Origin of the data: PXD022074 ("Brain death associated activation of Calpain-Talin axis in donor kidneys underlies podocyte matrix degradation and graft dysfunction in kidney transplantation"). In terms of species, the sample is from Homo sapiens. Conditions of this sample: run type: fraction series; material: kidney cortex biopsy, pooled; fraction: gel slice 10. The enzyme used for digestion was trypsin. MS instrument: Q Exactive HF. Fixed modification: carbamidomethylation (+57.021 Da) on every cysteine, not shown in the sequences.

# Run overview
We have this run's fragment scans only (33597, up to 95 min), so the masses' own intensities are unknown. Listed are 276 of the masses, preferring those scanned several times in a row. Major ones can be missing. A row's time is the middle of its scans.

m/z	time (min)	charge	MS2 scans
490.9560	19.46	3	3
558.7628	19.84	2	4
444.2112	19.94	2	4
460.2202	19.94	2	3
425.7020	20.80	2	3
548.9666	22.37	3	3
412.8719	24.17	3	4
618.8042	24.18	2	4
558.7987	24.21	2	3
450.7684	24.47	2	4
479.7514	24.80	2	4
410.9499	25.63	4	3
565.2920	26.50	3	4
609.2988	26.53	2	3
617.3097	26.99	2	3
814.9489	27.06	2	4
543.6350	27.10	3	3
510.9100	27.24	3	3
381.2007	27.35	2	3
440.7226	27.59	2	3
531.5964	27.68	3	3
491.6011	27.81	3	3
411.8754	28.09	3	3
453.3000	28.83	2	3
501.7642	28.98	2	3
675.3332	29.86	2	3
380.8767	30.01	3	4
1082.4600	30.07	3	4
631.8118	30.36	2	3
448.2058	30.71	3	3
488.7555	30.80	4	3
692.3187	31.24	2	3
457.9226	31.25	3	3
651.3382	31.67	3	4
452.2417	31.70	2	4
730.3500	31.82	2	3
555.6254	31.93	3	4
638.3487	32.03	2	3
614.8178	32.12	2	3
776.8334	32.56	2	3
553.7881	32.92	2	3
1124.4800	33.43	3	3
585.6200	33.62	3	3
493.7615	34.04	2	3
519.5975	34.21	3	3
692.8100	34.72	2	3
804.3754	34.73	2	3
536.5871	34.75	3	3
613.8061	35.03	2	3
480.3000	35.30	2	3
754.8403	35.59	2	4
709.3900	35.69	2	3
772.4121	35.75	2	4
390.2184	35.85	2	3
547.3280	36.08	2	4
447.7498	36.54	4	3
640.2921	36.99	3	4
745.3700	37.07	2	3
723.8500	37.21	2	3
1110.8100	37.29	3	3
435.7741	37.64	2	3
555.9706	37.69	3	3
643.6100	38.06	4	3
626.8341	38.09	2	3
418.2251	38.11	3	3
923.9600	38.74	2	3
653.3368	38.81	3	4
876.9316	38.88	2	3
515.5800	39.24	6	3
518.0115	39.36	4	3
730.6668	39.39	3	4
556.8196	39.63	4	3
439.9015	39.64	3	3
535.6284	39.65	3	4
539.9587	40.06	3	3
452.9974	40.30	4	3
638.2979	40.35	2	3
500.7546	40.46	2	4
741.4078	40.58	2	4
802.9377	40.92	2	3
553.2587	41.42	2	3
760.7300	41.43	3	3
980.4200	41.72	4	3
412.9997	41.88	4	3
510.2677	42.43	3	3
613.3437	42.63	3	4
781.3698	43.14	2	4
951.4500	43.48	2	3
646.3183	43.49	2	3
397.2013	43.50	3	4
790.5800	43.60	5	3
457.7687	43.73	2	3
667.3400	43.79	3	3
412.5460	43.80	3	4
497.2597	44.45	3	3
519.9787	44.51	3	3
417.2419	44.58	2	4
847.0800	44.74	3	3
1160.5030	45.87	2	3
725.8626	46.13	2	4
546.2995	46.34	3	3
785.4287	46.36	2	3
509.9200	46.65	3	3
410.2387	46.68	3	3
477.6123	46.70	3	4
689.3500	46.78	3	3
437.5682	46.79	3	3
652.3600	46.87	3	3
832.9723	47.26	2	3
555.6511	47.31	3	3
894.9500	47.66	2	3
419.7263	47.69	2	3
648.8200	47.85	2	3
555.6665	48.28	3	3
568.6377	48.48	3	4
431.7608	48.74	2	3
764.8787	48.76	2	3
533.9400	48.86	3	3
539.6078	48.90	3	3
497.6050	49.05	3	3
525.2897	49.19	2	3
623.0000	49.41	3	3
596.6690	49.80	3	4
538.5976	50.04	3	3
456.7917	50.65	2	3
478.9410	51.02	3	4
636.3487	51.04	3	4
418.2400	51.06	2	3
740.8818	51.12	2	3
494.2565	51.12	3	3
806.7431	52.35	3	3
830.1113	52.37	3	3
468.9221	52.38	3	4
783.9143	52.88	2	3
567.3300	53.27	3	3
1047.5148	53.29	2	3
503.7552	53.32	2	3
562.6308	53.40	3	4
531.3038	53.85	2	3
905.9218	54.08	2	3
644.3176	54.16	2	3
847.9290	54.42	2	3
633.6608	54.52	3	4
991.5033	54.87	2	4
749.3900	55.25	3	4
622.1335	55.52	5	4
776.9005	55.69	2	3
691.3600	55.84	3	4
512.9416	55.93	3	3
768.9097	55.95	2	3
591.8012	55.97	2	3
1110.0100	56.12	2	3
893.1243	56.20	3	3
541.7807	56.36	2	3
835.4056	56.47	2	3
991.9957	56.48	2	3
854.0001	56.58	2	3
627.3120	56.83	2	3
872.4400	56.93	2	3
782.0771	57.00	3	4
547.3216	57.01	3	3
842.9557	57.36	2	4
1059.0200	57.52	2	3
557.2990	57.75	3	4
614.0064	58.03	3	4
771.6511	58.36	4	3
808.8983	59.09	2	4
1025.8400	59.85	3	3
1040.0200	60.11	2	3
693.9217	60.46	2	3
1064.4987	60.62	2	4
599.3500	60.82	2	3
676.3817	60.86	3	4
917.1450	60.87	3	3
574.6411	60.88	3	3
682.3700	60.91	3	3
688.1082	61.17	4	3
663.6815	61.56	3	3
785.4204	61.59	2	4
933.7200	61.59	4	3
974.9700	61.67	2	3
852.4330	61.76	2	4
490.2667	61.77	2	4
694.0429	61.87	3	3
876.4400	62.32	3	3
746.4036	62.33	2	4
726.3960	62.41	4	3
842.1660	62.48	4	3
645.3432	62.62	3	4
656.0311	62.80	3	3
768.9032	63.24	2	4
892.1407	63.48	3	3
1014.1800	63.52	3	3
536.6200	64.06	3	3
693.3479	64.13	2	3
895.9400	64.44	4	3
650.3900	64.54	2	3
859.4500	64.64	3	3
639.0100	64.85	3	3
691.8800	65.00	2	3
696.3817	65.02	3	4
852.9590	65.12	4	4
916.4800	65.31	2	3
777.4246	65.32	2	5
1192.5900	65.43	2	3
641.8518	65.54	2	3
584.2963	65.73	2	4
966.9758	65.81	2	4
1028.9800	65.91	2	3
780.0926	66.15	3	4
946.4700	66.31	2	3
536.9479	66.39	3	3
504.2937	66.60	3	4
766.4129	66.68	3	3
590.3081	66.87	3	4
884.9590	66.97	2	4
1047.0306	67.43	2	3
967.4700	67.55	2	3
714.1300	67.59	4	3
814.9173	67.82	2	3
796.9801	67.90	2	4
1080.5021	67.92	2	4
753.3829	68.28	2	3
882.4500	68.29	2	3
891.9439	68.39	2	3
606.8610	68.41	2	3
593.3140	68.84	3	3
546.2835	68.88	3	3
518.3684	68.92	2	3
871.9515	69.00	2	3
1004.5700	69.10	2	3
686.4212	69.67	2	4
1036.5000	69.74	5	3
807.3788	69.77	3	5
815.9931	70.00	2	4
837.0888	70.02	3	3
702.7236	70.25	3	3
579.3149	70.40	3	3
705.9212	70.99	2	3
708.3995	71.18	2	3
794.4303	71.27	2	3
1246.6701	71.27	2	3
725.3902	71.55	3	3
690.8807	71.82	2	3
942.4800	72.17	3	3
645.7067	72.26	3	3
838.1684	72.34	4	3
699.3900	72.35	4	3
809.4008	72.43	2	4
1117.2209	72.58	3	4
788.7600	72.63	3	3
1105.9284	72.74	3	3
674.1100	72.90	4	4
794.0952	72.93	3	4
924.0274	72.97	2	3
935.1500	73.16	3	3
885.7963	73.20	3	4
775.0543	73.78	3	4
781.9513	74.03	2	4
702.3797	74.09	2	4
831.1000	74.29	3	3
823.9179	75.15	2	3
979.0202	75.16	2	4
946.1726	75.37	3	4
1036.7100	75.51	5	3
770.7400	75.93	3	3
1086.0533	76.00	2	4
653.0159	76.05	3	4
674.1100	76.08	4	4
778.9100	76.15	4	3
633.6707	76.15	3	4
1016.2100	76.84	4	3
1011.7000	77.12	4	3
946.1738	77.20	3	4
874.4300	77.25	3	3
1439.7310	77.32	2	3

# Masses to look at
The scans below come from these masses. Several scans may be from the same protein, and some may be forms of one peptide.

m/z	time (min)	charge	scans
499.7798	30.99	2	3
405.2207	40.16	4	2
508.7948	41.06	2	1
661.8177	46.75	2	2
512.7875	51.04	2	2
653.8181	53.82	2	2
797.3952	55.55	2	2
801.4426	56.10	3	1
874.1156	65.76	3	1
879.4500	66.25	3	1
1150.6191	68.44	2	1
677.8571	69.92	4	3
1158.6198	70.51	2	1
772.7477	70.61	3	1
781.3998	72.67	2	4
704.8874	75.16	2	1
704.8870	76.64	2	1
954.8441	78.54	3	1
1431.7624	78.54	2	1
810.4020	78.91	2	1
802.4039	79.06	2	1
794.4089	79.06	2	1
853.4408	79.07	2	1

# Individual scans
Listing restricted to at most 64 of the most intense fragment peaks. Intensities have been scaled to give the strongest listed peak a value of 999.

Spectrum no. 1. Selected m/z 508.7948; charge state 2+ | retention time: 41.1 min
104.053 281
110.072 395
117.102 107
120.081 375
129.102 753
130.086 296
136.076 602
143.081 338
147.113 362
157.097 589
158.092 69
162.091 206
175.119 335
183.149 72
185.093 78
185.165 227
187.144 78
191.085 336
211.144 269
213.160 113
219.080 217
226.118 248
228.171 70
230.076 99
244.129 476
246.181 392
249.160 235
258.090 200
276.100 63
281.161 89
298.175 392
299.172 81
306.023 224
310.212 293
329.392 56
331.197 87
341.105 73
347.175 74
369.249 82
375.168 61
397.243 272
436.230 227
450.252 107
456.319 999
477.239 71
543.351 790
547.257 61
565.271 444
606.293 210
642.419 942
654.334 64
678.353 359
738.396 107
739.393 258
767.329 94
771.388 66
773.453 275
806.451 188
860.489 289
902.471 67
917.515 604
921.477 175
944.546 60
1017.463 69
Peak assignments: 147.113 -> y1+; 246.181 -> y2+; 456.319 -> y4+; 543.351 -> y5+; 642.419 -> y6+; 773.453 -> y7+; 860.489 -> y8+; 917.515 -> y9+; 157.097 -> b2+; 244.129 -> b3+; 375.168 -> b4+; 130.086 -> y1-NH3+; 228.171 -> y2-H2O+; 450.252 -> y9-H2O++; 226.118 -> b3-H2O+; 129.102 -> a2+; 347.175 -> a4+; 183.149 -> PL-CO internal; 185.093 -> SP internal; 185.165 -> LV-CO internal; 191.085 -> SM-CO internal; 211.144 -> PL internal; 213.160 -> LV internal; 219.080 -> SM internal; 258.090 -> GSM-H2O internal; 276.100 -> GSM internal; 298.175 -> SPL internal; 310.212 -> PLV internal; 397.243 -> VSPL internal; 104.053 -> Imm-M
Proposed peptide: VGSMVSPLVK (confidence 99%)
Source protein: Organic anion transporter 3 (SLC22A8, Q8TCC7)

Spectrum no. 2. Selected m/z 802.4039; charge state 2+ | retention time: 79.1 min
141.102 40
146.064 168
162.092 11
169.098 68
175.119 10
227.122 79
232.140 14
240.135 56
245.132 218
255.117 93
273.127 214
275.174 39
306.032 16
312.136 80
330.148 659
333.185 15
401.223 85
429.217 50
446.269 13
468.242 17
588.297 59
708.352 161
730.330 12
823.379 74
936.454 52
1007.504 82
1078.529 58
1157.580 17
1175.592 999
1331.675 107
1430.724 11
Peak assignments: 175.119 -> y1+; 232.140 -> y2+; 333.185 -> y3+; 446.269 -> y4+; 708.352 -> y6+; 823.379 -> y7+; 936.454 -> y8+; 1007.504 -> y9+; 1078.529 -> y10+; 1175.592 -> y11+; 588.297 -> y11++; 1331.675 -> y13+; 1430.724 -> y14+; 273.127 -> b2+; 330.148 -> b3+; 429.217 -> b4+; 1157.580 -> y11-H2O+; 255.117 -> b2-H2O+; 312.136 -> b3-H2O+; 146.064 -> a1+; 245.132 -> a2+; 401.223 -> a4+; 141.102 -> PA-CO internal; 169.098 -> PA internal; 240.135 -> PAA internal; 468.242 -> PAALD internal
Proposed peptide: [+26.0157]-M[+15.9949]VGVPAALDMMLTGR (confidence 90%)
Source protein: Trifunctional enzyme subunit alpha, mitochondrial (HADHA, P40939)

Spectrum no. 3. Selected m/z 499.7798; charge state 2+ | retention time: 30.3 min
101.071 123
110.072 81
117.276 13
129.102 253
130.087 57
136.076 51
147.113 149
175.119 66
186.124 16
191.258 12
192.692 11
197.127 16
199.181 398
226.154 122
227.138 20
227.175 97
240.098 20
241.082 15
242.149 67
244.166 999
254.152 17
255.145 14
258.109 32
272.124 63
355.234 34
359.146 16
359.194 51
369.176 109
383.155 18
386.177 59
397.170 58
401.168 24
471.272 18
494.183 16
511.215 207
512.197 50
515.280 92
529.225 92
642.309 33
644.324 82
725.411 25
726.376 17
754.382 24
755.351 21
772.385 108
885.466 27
Peak assignments: 147.113 -> y1+; 244.166 -> y2+; 359.194 -> y3+; 515.280 -> y5+; 644.324 -> y6+; 772.385 -> y7+; 885.466 -> y8+; 227.175 -> b2+; 355.234 -> b3+; 129.102 -> y1-H2O+; 130.087 -> y1-NH3+; 226.154 -> y2-H2O+; 227.138 -> y2-NH3+; 755.351 -> y7-NH3+; 199.181 -> a2+; 240.098 -> QE-H2O internal; 242.149 -> LQ internal; 258.109 -> QE internal; 272.124 -> GVD internal; 369.176 -> GVDP internal; 401.168 -> EGVD internal; 101.071 -> Imm-Q
Proposed peptide: ILQEGVDPK (confidence 99%)
Source protein: Trifunctional enzyme subunit alpha, mitochondrial (HADHA, P40939)

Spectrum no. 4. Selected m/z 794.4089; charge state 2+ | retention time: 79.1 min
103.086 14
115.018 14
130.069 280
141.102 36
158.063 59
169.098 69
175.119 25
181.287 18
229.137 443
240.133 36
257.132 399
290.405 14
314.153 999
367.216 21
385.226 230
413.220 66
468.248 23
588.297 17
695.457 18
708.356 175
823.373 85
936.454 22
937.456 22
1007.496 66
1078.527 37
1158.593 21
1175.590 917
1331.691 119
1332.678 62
Relative to scan 2, this peptide measures about 15.99 Da lighter. The peaks in common include scan 2's y6+, y7+, y8+, y9+, y10+, y11+, y11++ and y13+. Moved by the same mass: scan 2's b2+ to 257.132, b3+ to 314.153, b4+ to 413.220.
Peak assignments: 175.119 -> y1+; 708.356 -> y6+; 823.373 -> y7+; 936.454 -> y8+; 1007.496 -> y9+; 1078.527 -> y10+; 1175.590 -> y11+; 588.297 -> y11++; 1331.691 -> y13+; 158.063 -> b1+; 257.132 -> b2+; 314.153 -> b3+; 413.220 -> b4+; 130.069 -> a1+; 229.137 -> a2+; 385.226 -> a4+; 141.102 -> PA-CO internal; 169.098 -> PA internal; 240.133 -> PAA internal; 468.248 -> PAALD internal; 937.456 -> y8+ isotope
Proposed peptide: [+26.0157]-MVGVPAALDMMLTGR (confidence 85%)
Source protein: Trifunctional enzyme subunit alpha, mitochondrial (HADHA, P40939)

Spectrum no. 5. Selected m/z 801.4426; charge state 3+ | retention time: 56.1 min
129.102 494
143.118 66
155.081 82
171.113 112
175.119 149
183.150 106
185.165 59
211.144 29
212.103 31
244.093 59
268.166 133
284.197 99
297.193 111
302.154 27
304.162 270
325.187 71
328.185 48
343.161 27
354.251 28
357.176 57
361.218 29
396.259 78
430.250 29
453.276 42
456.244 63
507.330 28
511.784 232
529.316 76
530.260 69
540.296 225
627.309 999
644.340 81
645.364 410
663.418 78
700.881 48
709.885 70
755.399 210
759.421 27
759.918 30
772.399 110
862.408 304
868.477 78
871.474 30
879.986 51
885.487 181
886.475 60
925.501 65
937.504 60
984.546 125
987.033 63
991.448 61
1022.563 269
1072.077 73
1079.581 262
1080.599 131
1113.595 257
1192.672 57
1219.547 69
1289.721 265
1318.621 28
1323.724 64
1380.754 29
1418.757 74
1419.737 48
Peak assignments: 175.119 -> y1+; 304.162 -> y2+; 530.260 -> y4+; 627.309 -> y5+; 755.399 -> y6+; 868.477 -> y7+; 925.501 -> y8+; 1022.563 -> y9+; 511.784 -> y9++; 1079.581 -> y10+; 540.296 -> y10++; 1192.672 -> y11+; 1289.721 -> y12+; 645.364 -> y12++; 1418.757 -> y13+; 709.885 -> y13++; 759.421 -> y14++; 879.986 -> y16++; 937.504 -> y17++; 987.033 -> y18++; 1072.077 -> y20++; 430.250 -> b4+; 529.316 -> b5+; 644.340 -> b6+; 772.399 -> b7+; 885.487 -> b8+; 984.546 -> b9+; 1113.595 -> b10+; 1323.724 -> b12+; 1380.754 -> b13+; 700.881 -> y13-H2O++; 871.474 -> y16-NH3++; 143.118 -> GL-CO internal; 155.081 -> GP internal; 171.113 -> GL internal; 183.150 -> PL-CO internal; 211.144 -> PL internal; 212.103 -> GPG internal; 244.093 -> DQ internal; 268.166 -> PLG internal; 302.154 -> MGL internal; 325.187 -> LGPG internal; 328.185 -> LVD internal; 343.161 -> VDQ internal; 357.176 -> DQL internal; 396.259 -> PGLK internal; 456.244 -> LVDQ internal; 759.918 -> y14++ isotope
Proposed peptide: KMGLVDQLVEPLGPGLKPPEER (confidence 99%)
Source protein: Trifunctional enzyme subunit alpha, mitochondrial (HADHA, P40939)

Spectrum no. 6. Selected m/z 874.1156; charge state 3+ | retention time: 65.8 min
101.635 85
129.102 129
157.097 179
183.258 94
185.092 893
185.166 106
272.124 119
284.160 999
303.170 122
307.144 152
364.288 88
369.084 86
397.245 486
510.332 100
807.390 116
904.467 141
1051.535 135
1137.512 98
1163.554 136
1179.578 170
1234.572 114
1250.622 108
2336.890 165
Peak assignments: 307.144 -> y2+; 807.390 -> y7+; 1163.554 -> y11+; 185.092 -> b2+; 284.160 -> b3+; 397.245 -> b4+; 510.332 -> b5+; 129.102 -> y1-H2O+; 157.097 -> a2+
Proposed peptide: [+26.0157]-SAVLISSKPGCFIAGADINMLAACK (confidence 40%)
Source protein: Trifunctional enzyme subunit alpha, mitochondrial (HADHA, P40939), if the peptide is right

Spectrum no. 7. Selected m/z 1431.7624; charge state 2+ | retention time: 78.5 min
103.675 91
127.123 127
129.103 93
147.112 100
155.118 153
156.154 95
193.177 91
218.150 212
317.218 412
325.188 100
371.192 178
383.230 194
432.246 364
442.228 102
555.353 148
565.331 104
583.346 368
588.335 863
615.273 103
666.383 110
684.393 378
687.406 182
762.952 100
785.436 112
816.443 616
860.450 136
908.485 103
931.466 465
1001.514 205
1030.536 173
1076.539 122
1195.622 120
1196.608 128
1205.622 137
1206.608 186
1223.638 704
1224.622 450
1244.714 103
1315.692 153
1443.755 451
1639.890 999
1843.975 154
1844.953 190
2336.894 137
Peak assignments: 147.112 -> y1+; 218.150 -> y2+; 317.218 -> y3+; 432.246 -> y4+; 588.335 -> y6+; 687.406 -> y7+; 816.443 -> y8+; 931.466 -> y9+; 1030.536 -> y10+; 1315.692 -> y13+; 1443.755 -> y15+; 1639.890 -> y17+; 1843.975 -> y19+; 155.118 -> b1+; 383.230 -> b3+; 583.346 -> b5+; 684.393 -> b6+; 785.436 -> b7+; 1223.638 -> b11+; 860.450 -> b17++; 129.103 -> y1-H2O+; 565.331 -> b5-H2O+; 666.383 -> b6-H2O+; 1001.514 -> b9-H2O+; 1205.622 -> b11-H2O+; 1206.608 -> b11-NH3+; 908.485 -> b18-NH3++; 127.123 -> a1+; 555.353 -> a5+; 325.188 -> PVGA internal; 371.192 -> VGVD internal
Proposed peptide: [+26.0157]-KLDSLTTSFGFPVGAATLVDEVGVDVAK (confidence 90%)
Source protein: Trifunctional enzyme subunit alpha, mitochondrial (HADHA, P40939)

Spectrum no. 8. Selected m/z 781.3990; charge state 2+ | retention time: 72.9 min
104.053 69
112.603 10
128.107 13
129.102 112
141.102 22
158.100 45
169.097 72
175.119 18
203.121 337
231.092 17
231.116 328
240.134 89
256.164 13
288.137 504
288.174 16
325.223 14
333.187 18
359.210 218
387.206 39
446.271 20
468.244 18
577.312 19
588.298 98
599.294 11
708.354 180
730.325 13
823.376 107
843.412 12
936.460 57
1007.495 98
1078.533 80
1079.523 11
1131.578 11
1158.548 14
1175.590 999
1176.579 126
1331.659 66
Against scan 4, the neutral mass is about 26.02 Da lighter. The peaks in common include scan 4's y1+, y6+, y7+, y8+, y9+, y10+, y11+ and y11++. Moved by the same mass: scan 4's b2+ to 231.116, b3+ to 288.137, b4+ to 387.206.
Peak assignments: 175.119 -> y1+; 333.187 -> y3+; 446.271 -> y4+; 577.312 -> y5+; 708.354 -> y6+; 823.376 -> y7+; 936.460 -> y8+; 1007.495 -> y9+; 1078.533 -> y10+; 1175.590 -> y11+; 588.298 -> y11++; 231.116 -> b2+; 288.137 -> b3+; 387.206 -> b4+; 203.121 -> a2+; 359.210 -> a4+; 141.102 -> PA-CO internal; 169.097 -> PA internal; 240.134 -> PAA internal; 256.164 -> VGV internal; 468.244 -> PAALD internal; 104.053 -> Imm-M
Proposed peptide: MVGVPAALDMMLTGR (confidence 99%)
Source protein: Trifunctional enzyme subunit alpha, mitochondrial (HADHA, P40939)

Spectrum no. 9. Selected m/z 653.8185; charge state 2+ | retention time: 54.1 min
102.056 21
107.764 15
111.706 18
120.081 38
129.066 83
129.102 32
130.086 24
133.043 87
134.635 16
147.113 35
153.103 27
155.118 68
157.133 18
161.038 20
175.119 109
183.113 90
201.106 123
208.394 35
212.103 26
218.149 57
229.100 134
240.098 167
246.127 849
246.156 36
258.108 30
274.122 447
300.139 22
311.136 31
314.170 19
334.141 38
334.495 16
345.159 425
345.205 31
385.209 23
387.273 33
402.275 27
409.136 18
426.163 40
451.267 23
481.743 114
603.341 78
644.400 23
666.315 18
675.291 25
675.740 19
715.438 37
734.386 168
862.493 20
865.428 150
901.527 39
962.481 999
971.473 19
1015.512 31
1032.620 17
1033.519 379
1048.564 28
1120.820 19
Peak assignments: 175.119 -> y1+; 387.273 -> y3+; 603.341 -> y5+; 734.386 -> y6+; 865.428 -> y7+; 962.481 -> y8+; 481.743 -> y8++; 1033.519 -> y9+; 274.122 -> b2+; 345.159 -> b3+; 1015.512 -> y9-H2O+; 133.043 -> a1+; 246.127 -> a2+; 201.106 -> PM-CO internal; 229.100 -> PM internal; 300.139 -> APM internal; 102.056 -> Imm-E
Proposed peptide: CLAPMMSEVIR (confidence 99%)
Source protein: Trifunctional enzyme subunit alpha, mitochondrial (HADHA, P40939)

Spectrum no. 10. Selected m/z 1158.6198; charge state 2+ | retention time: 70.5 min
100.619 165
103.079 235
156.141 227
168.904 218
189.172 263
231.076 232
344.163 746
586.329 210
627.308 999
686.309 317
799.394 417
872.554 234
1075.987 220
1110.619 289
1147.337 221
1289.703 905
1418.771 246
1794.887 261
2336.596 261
Peak assignments: 627.308 -> y5+; 1289.703 -> y12+; 1418.771 -> y13+; 231.076 -> b2+; 344.163 -> b3+; 686.309 -> b6+; 799.394 -> b7+
Proposed peptide: [+26.0157]-M[+15.9949]GLVDQLVEPLGPGLKPPEER (confidence 40%)
Source protein: Trifunctional enzyme subunit alpha, mitochondrial (HADHA, P40939), if the peptide is right

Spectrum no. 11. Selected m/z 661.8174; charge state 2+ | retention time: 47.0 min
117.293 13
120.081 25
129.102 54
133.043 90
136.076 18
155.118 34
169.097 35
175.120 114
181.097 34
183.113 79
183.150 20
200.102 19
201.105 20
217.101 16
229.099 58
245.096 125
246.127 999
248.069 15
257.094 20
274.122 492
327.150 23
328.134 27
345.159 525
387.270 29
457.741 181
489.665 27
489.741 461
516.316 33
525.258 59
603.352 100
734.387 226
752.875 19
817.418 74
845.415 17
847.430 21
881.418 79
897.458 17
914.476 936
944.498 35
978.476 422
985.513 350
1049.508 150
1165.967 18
Compared with scan 9, the neutral mass is about 16.00 Da heavier. Recurring here: that scan's b2+, b3+, y1+, y3+, y5+ and y6+. Moved by the same mass, divided by the ion's charge: scan 9's y7+ to 881.418, y8+ to 978.476, y8++ to 489.741, y9+ to 1049.508.
Peak assignments: 175.120 -> y1+; 387.270 -> y3+; 516.316 -> y4+; 603.352 -> y5+; 734.387 -> y6+; 881.418 -> y7+; 978.476 -> y8+; 489.741 -> y8++; 1049.508 -> y9+; 525.258 -> y9++; 274.122 -> b2+; 345.159 -> b3+; 817.418 -> y7-CH4SO+; 914.476 -> y8-CH4SO+; 457.741 -> y8-CH4SO++; 985.513 -> y9-CH4SO+; 327.150 -> b3-H2O+; 133.043 -> a1+; 246.127 -> a2+; 169.097 -> AP internal; 217.101 -> PM[+15.9949]-CO internal; 245.096 -> PM[+15.9949] internal
Proposed peptide: CLAPM[+15.9949]MSEVIR (confidence 98%)
Source protein: Trifunctional enzyme subunit alpha, mitochondrial (HADHA, P40939)

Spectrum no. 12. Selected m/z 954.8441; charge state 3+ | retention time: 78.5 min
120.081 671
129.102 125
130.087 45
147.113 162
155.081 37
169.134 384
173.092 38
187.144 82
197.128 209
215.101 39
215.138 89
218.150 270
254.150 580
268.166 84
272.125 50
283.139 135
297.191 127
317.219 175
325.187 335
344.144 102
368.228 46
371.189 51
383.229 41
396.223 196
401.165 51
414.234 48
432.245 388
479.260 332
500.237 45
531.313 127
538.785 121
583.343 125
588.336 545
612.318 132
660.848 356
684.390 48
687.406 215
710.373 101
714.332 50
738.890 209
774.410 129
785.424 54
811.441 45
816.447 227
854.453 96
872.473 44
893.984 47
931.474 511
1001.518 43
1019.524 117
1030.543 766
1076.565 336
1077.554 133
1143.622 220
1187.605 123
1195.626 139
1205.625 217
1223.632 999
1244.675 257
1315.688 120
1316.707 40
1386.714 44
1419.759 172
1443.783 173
The same neutral mass as scan 7, at another charge and at about the same time. Recurring here: scan 7's y3+, y4+, y6+, y7+, y8+, y9+, y10+ and y15+.
Peak assignments: 147.113 -> y1+; 218.150 -> y2+; 317.219 -> y3+; 432.245 -> y4+; 531.313 -> y5+; 588.336 -> y6+; 687.406 -> y7+; 816.447 -> y8+; 931.474 -> y9+; 1030.543 -> y10+; 1143.622 -> y11+; 1244.675 -> y12+; 1443.783 -> y15+; 893.984 -> y18++; 383.229 -> b3+; 583.343 -> b5+; 684.390 -> b6+; 872.473 -> b8+; 1076.565 -> b10+; 538.785 -> b10++; 1223.632 -> b11+; 612.318 -> b11++; 660.848 -> b12++; 1419.759 -> b13+; 710.373 -> b13++; 738.890 -> b14++; 774.410 -> b15++; 129.102 -> y1-H2O+; 130.087 -> y1-NH3+; 414.234 -> y4-H2O+; 811.441 -> y17-H2O++; 854.453 -> b8-H2O+; 1205.625 -> b11-H2O+; 155.081 -> AT-H2O internal; 169.134 -> PV-CO internal; 173.092 -> AT internal; 187.144 -> LT-CO internal; 197.128 -> PV internal; 215.101 -> VD internal; 215.138 -> LT internal; 254.150 -> PVG internal; 272.125 -> GVD internal; 325.187 -> PVGA internal; 344.144 -> VDE internal; 396.223 -> PVGAA internal; 401.165 -> DEVG internal; 120.081 -> Imm-F
Proposed peptide: [+26.0157]-KLDSLTTSFGFPVGAATLVDEVGVDVAK (confidence 55%)
Source protein: Trifunctional enzyme subunit alpha, mitochondrial (HADHA, P40939), if the peptide is right

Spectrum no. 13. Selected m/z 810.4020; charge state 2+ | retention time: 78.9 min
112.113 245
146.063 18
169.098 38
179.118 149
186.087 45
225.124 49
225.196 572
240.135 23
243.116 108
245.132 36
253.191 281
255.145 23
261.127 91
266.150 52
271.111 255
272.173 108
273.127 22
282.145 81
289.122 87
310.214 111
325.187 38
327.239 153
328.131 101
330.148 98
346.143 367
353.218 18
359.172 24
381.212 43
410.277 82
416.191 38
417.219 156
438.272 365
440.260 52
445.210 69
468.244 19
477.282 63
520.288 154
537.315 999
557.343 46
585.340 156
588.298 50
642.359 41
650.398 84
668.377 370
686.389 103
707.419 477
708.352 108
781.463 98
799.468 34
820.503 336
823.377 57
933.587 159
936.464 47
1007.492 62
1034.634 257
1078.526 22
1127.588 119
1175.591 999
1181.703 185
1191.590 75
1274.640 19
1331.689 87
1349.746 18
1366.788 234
Relative to scan 2, the neutral mass is about 16.00 Da heavier. Shared peaks include scan 2's y6+, y7+, y8+, y9+, y11+, y11++ and y13+. Moved by the same mass: scan 2's b2+ to 289.122, b3+ to 346.143, b4+ to 445.210.
Peak assignments: 708.352 -> y6+; 823.377 -> y7+; 936.464 -> y8+; 1007.492 -> y9+; 1175.591 -> y11+; 588.298 -> y11++; 1331.689 -> y13+; 289.122 -> b2+; 346.143 -> b3+; 445.210 -> b4+; 225.124 -> b2-CH4SO+; 271.111 -> b2-H2O+; 282.145 -> b3-CH4SO+; 328.131 -> b3-H2O+; 381.212 -> b4-CH4SO+; 261.127 -> a2+; 417.219 -> a4+; 240.135 -> PAA internal; 325.187 -> GVPA internal; 353.218 -> VGVP internal; 468.244 -> PAALD internal
Proposed peptide: [+42.0106]-M[+15.9949]VGVPAALDMMLTGR (confidence 85%)
Source protein: Trifunctional enzyme subunit alpha, mitochondrial (HADHA, P40939)

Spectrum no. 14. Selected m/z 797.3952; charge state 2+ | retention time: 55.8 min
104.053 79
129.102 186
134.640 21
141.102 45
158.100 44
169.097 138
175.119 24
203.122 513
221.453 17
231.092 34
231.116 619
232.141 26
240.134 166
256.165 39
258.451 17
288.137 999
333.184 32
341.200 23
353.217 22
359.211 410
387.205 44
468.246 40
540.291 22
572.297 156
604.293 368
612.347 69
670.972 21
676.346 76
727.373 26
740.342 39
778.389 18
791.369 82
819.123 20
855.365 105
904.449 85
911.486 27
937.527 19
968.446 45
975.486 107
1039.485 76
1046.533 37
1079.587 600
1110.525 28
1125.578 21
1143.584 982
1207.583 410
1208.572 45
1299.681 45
Against scan 2, this peptide measures about 10.02 Da lighter. Recurring here: that scan's y1+, y2+ and y3+.
Peak assignments: 175.119 -> y1+; 232.141 -> y2+; 333.184 -> y3+; 740.342 -> y6+; 855.365 -> y7+; 968.446 -> y8+; 1039.485 -> y9+; 1110.525 -> y10+; 1207.583 -> y11+; 604.293 -> y11++; 231.116 -> b2+; 288.137 -> b3+; 387.205 -> b4+; 676.346 -> y6-CH4SO+; 791.369 -> y7-CH4SO+; 904.449 -> y8-CH4SO+; 975.486 -> y9-CH4SO+; 1046.533 -> y10-CH4SO+; 1143.584 -> y11-CH4SO+; 572.297 -> y11-CH4SO++; 203.122 -> a2+; 359.211 -> a4+; 141.102 -> PA-CO internal; 169.097 -> PA internal; 240.134 -> PAA internal; 256.165 -> VGV internal; 353.217 -> VGVP internal; 468.246 -> PAALD internal; 104.053 -> Imm-M
Proposed peptide: MVGVPAALDM[+15.9949]M[+15.9949]LTGR (confidence 99%)
Source protein: Trifunctional enzyme subunit alpha, mitochondrial (HADHA, P40939)

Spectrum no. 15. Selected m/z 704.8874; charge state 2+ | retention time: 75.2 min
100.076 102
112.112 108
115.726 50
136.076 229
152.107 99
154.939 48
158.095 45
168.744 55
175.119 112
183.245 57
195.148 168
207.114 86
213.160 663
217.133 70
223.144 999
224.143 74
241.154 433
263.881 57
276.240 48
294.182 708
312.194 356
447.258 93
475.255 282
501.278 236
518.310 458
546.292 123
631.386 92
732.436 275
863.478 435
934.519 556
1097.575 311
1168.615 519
Peak assignments: 175.119 -> y1+; 518.310 -> y4+; 631.386 -> y5+; 732.436 -> y6+; 863.478 -> y7+; 934.519 -> y8+; 1097.575 -> y9+; 1168.615 -> y10+; 241.154 -> b2+; 312.194 -> b3+; 475.255 -> b4+; 546.292 -> b5+; 158.095 -> y1-NH3+; 501.278 -> y4-NH3+; 223.144 -> b2-H2O+; 294.182 -> b3-H2O+; 112.112 -> a1+; 213.160 -> a2+; 447.258 -> a4+; 136.076 -> Imm-Y
Proposed peptide: [+26.0157]-LTAYAMTIPFVR (confidence 90%)
Source protein: Trifunctional enzyme subunit alpha, mitochondrial (HADHA, P40939)

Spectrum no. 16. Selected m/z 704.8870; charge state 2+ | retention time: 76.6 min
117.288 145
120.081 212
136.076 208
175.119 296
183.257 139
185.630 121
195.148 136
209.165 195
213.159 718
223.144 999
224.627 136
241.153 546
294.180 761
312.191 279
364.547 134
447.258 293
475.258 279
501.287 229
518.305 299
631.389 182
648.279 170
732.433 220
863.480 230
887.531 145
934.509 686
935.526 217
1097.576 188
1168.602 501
The same precursor as scan 15. Recurring here: scan 15's y1+, y4+, y5+, y6+, y7+, y8+, y9+ and y10+.
Peak assignments: 175.119 -> y1+; 518.305 -> y4+; 631.389 -> y5+; 732.433 -> y6+; 863.480 -> y7+; 934.509 -> y8+; 1097.576 -> y9+; 1168.602 -> y10+; 241.153 -> b2+; 312.191 -> b3+; 475.258 -> b4+; 501.287 -> y4-NH3+; 223.144 -> b2-H2O+; 294.180 -> b3-H2O+; 213.159 -> a2+; 447.258 -> a4+; 120.081 -> Imm-F; 136.076 -> Imm-Y
Proposed peptide: [+26.0157]-LTAYAMTIPFVR (confidence 85%)
Source protein: Trifunctional enzyme subunit alpha, mitochondrial (HADHA, P40939)

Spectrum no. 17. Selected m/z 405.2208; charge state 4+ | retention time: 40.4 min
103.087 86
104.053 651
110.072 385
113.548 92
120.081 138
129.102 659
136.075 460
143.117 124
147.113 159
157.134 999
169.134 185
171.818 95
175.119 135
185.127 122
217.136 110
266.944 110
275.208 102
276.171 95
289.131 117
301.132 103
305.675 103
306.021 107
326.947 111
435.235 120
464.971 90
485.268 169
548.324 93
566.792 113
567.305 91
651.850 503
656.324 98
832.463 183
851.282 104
Peak assignments: 147.113 -> y1+; 275.208 -> y2+; 435.235 -> y3+; 548.324 -> y4+; 832.463 -> y7+; 485.268 -> y8++; 566.792 -> y9++; 651.850 -> y11++; 185.127 -> b2+; 129.102 -> y1-H2O+; 157.134 -> a2+; 289.131 -> CK internal; 104.053 -> Imm-M; 110.072 -> Imm-H; 136.075 -> Imm-Y
Proposed peptide: ALMGLYHGQVLCKK (confidence 99%)
Source protein: Trifunctional enzyme subunit alpha, mitochondrial (HADHA, P40939)

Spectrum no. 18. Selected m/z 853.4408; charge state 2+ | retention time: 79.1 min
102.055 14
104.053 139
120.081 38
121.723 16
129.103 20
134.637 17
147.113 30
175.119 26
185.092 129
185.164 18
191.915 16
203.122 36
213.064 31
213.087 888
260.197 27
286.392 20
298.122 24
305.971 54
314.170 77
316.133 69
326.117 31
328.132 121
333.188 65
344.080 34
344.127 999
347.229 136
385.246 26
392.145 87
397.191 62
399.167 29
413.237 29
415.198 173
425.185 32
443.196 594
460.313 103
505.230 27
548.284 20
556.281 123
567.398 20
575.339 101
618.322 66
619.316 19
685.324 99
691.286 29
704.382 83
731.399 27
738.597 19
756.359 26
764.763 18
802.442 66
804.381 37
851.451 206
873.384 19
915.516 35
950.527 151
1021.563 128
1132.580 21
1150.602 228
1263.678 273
Peak assignments: 147.113 -> y1+; 260.197 -> y2+; 347.229 -> y3+; 460.313 -> y4+; 575.339 -> y5+; 704.382 -> y6+; 851.451 -> y7+; 950.527 -> y8+; 1021.563 -> y9+; 1150.602 -> y10+; 1263.678 -> y11+; 213.087 -> b2+; 344.127 -> b3+; 443.196 -> b4+; 556.281 -> b5+; 685.324 -> b6+; 756.359 -> b7+; 129.103 -> y1-H2O+; 1132.580 -> y10-H2O+; 326.117 -> b3-H2O+; 425.185 -> b4-H2O+; 185.092 -> a2+; 316.133 -> a3+; 415.198 -> a4+; 314.170 -> IEA internal; 392.145 -> FED internal; 413.237 -> VIEA internal; 505.230 -> FEDL internal; 102.055 -> Imm-E; 104.053 -> Imm-M; 120.081 -> Imm-F
Proposed peptide: [+26.0157]-ADMVIEAVFEDLSLK (confidence 90%)
Source protein: Trifunctional enzyme subunit alpha, mitochondrial (HADHA, P40939)

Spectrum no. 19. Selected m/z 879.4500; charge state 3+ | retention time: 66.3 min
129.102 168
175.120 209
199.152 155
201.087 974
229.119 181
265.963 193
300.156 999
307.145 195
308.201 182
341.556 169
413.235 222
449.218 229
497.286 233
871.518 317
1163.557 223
Peak assignments: 307.145 -> y2+; 449.218 -> y4+; 1163.557 -> y11+; 201.087 -> b2+; 300.156 -> b3+; 413.235 -> b4+; 129.102 -> y1-H2O+; 229.119 -> DI internal
Proposed peptide: [+42.0106]-SAVLISSKPGCFIAGADINMLAACK (confidence 40%)
Source protein: Trifunctional enzyme subunit alpha, mitochondrial (HADHA, P40939), if the peptide is right

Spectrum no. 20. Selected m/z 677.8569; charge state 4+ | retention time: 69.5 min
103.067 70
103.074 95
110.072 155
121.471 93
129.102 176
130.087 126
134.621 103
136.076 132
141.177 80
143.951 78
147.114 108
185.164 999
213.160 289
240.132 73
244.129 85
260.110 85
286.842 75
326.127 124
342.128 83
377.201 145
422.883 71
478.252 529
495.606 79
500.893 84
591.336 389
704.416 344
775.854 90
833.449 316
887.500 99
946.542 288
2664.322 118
Peak assignments: 147.114 -> y1+; 377.201 -> y3+; 478.252 -> y4+; 591.336 -> y5+; 704.416 -> y6+; 833.449 -> y7+; 946.542 -> y8+; 887.500 -> y15++; 213.160 -> b2+; 129.102 -> y1-H2O+; 130.087 -> y1-NH3+; 185.164 -> a2+; 244.129 -> DK internal; 326.127 -> GMH internal; 110.072 -> Imm-H; 136.076 -> Imm-Y
Proposed peptide: VIGMHYFSPVDKM[+15.9949]QLLEIITTEK (confidence 65%); alternatively VIGM[+15.9949]HYFSPVDKMQLLEIITTEK (confidence 20%)
Same sequence; the site is what is uncertain.
Source protein: Trifunctional enzyme subunit alpha, mitochondrial (HADHA, P40939)

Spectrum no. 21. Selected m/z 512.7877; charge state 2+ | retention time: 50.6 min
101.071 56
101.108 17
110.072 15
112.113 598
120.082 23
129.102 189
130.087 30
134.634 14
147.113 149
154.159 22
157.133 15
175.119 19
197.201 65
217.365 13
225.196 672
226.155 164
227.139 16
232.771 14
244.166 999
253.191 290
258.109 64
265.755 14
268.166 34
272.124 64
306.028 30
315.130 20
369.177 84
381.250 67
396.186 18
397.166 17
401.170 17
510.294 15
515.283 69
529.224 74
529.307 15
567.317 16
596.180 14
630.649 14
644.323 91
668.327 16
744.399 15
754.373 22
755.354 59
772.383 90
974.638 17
Compared with scan 3, this peptide measures about 26.02 Da heavier. The peaks in common include scan 3's y1+, y2+, y5+, y6+ and y7+. Shifted by that mass: that scan's b2+ to 253.191, b3+ to 381.250.
Peak assignments: 147.113 -> y1+; 244.166 -> y2+; 515.283 -> y5+; 644.323 -> y6+; 772.383 -> y7+; 253.191 -> b2+; 381.250 -> b3+; 510.294 -> b4+; 567.317 -> b5+; 129.102 -> y1-H2O+; 130.087 -> y1-NH3+; 226.155 -> y2-H2O+; 227.139 -> y2-NH3+; 754.373 -> y7-H2O+; 755.354 -> y7-NH3+; 112.113 -> a1+; 225.196 -> a2+; 258.109 -> QE internal; 272.124 -> GVD internal; 315.130 -> QEG internal; 369.177 -> GVDP internal; 401.170 -> EGVD internal; 101.071 -> Imm-Q; 101.108 -> Imm-K
Proposed peptide: [+26.0157]-ILQEGVDPK (confidence 90%)
Source protein: Trifunctional enzyme subunit alpha, mitochondrial (HADHA, P40939)

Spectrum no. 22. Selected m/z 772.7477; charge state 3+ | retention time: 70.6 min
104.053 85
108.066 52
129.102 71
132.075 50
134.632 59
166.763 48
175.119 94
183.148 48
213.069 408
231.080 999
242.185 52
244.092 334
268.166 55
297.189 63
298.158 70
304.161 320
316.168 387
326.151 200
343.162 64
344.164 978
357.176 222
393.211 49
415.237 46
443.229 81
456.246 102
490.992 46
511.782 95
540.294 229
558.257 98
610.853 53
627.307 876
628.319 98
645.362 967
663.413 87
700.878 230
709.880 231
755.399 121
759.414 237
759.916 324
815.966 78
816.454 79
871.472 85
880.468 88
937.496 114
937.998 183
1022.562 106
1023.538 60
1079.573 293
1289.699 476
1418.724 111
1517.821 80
Against scan 5, the neutral mass is about 86.08 Da lighter. Recurring here: scan 5's y9++, y10+, y10++, y12+, y12++, y13++, y14++ and y17++. Shifted by that mass: that scan's b4+ to 344.164 (b3+ here), b5+ to 443.229 (b4+ here), b6+ to 558.257 (b5+ here).
Peak assignments: 175.119 -> y1+; 304.161 -> y2+; 627.307 -> y5+; 755.399 -> y6+; 1022.562 -> y9+; 511.782 -> y9++; 1079.573 -> y10+; 540.294 -> y10++; 1289.699 -> y12+; 645.362 -> y12++; 709.880 -> y13++; 1517.821 -> y14+; 759.414 -> y14++; 815.966 -> y15++; 937.496 -> y17++; 231.080 -> b2+; 344.164 -> b3+; 443.229 -> b4+; 558.257 -> b5+; 700.878 -> y13-H2O++; 871.472 -> y16-NH3++; 213.069 -> b2-H2O+; 326.151 -> b3-H2O+; 880.468 -> b8-H2O+; 316.168 -> a3+; 415.237 -> a4+; 242.185 -> LK internal; 244.092 -> DQ internal; 268.166 -> PLG internal; 343.162 -> VDQ internal; 357.176 -> DQL internal; 456.246 -> LVDQ internal; 104.053 -> Imm-M; 759.916 -> y14++ isotope; 937.998 -> y17++ isotope
Proposed peptide: [+26.0157]-M[+15.9949]GLVDQLVEPLGPGLKPPEER (confidence 85%)
Source protein: Trifunctional enzyme subunit alpha, mitochondrial (HADHA, P40939)

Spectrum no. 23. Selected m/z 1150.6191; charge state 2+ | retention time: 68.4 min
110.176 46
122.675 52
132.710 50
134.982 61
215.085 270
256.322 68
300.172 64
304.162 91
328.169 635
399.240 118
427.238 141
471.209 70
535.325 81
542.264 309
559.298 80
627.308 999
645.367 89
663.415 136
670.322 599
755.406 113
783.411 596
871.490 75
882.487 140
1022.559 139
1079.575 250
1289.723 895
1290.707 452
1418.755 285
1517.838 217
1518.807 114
Compared with scan 22, the neutral mass is about 16.00 Da lighter. The peaks in common include scan 22's y2+, y5+, y6+, y9+, y10+, y12+, y12++ and y14+. Shifted by that mass: that scan's b2+ to 215.085, b3+ to 328.169, b4+ to 427.238, b5+ to 542.264.
Peak assignments: 304.162 -> y2+; 627.308 -> y5+; 755.406 -> y6+; 1022.559 -> y9+; 1079.575 -> y10+; 1289.723 -> y12+; 645.367 -> y12++; 1418.755 -> y13+; 1517.838 -> y14+; 215.085 -> b2+; 328.169 -> b3+; 427.238 -> b4+; 542.264 -> b5+; 670.322 -> b6+; 783.411 -> b7+; 882.487 -> b8+; 871.490 -> y16-NH3++; 300.172 -> a3+; 399.240 -> a4+; 535.325 -> PLGPGL internal
Proposed peptide: [+26.0157]-MGLVDQLVEPLGPGLKPPEER (confidence 90%)
Source protein: Trifunctional enzyme subunit alpha, mitochondrial (HADHA, P40939)

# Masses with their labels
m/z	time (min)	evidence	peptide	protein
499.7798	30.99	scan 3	ILQEGVDPK	HADHA
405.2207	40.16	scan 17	ALMGLYHGQVLCKK	HADHA
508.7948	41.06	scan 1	VGSMVSPLVK	SLC22A8
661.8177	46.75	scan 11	CLAPM[+15.9949]MSEVIR	HADHA
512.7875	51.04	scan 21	[+26.0157]-ILQEGVDPK	HADHA
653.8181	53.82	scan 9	CLAPMMSEVIR	HADHA
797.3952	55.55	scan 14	MVGVPAALDM[+15.9949]M[+15.9949]LTGR	HADHA
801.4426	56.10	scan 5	KMGLVDQLVEPLGPGLKPPEER	HADHA
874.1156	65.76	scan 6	[+26.0157]-SAVLISSKPGCFIAGADINMLAACK (only a guess)	HADHA, if the peptide is right
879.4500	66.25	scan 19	[+42.0106]-SAVLISSKPGCFIAGADINMLAACK (only a guess)	HADHA, if the peptide is right
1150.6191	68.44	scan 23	[+26.0157]-MGLVDQLVEPLGPGLKPPEER	HADHA
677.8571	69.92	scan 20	VIGMHYFSPVDKM[+15.9949]QLLEIITTEK (site uncertain)	HADHA
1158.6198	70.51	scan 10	[+26.0157]-M[+15.9949]GLVDQLVEPLGPGLKPPEER (only a guess)	HADHA, if the peptide is right
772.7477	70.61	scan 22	[+26.0157]-M[+15.9949]GLVDQLVEPLGPGLKPPEER	HADHA
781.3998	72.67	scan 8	MVGVPAALDMMLTGR	HADHA
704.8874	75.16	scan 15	[+26.0157]-LTAYAMTIPFVR	HADHA
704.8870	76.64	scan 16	[+26.0157]-LTAYAMTIPFVR	HADHA
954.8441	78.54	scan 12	[+26.0157]-KLDSLTTSFGFPVGAATLVDEVGVDVAK (uncertain)	HADHA, if the peptide is right
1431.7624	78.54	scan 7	[+26.0157]-KLDSLTTSFGFPVGAATLVDEVGVDVAK	HADHA
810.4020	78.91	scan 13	[+42.0106]-M[+15.9949]VGVPAALDMMLTGR	HADHA
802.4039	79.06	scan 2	[+26.0157]-M[+15.9949]VGVPAALDMMLTGR	HADHA
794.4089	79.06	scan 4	[+26.0157]-MVGVPAALDMMLTGR	HADHA
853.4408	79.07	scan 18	[+26.0157]-ADMVIEAVFEDLSLK	HADHA

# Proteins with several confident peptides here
- Scans 2, 3, 4, 5, 7, 8, 9, 11, 13, 14, 15, 16, 17, 18, 20, 21, 22 and 23: 10 peptides of Trifunctional enzyme subunit alpha, mitochondrial (HADHA, P40939). These scans cover residues 191-205, 214-235, 268-279, 338-351, 441-455, 494-516 and 550-597 of its 763 residues. Scans 6, 10, 12 and 19 may belong here too.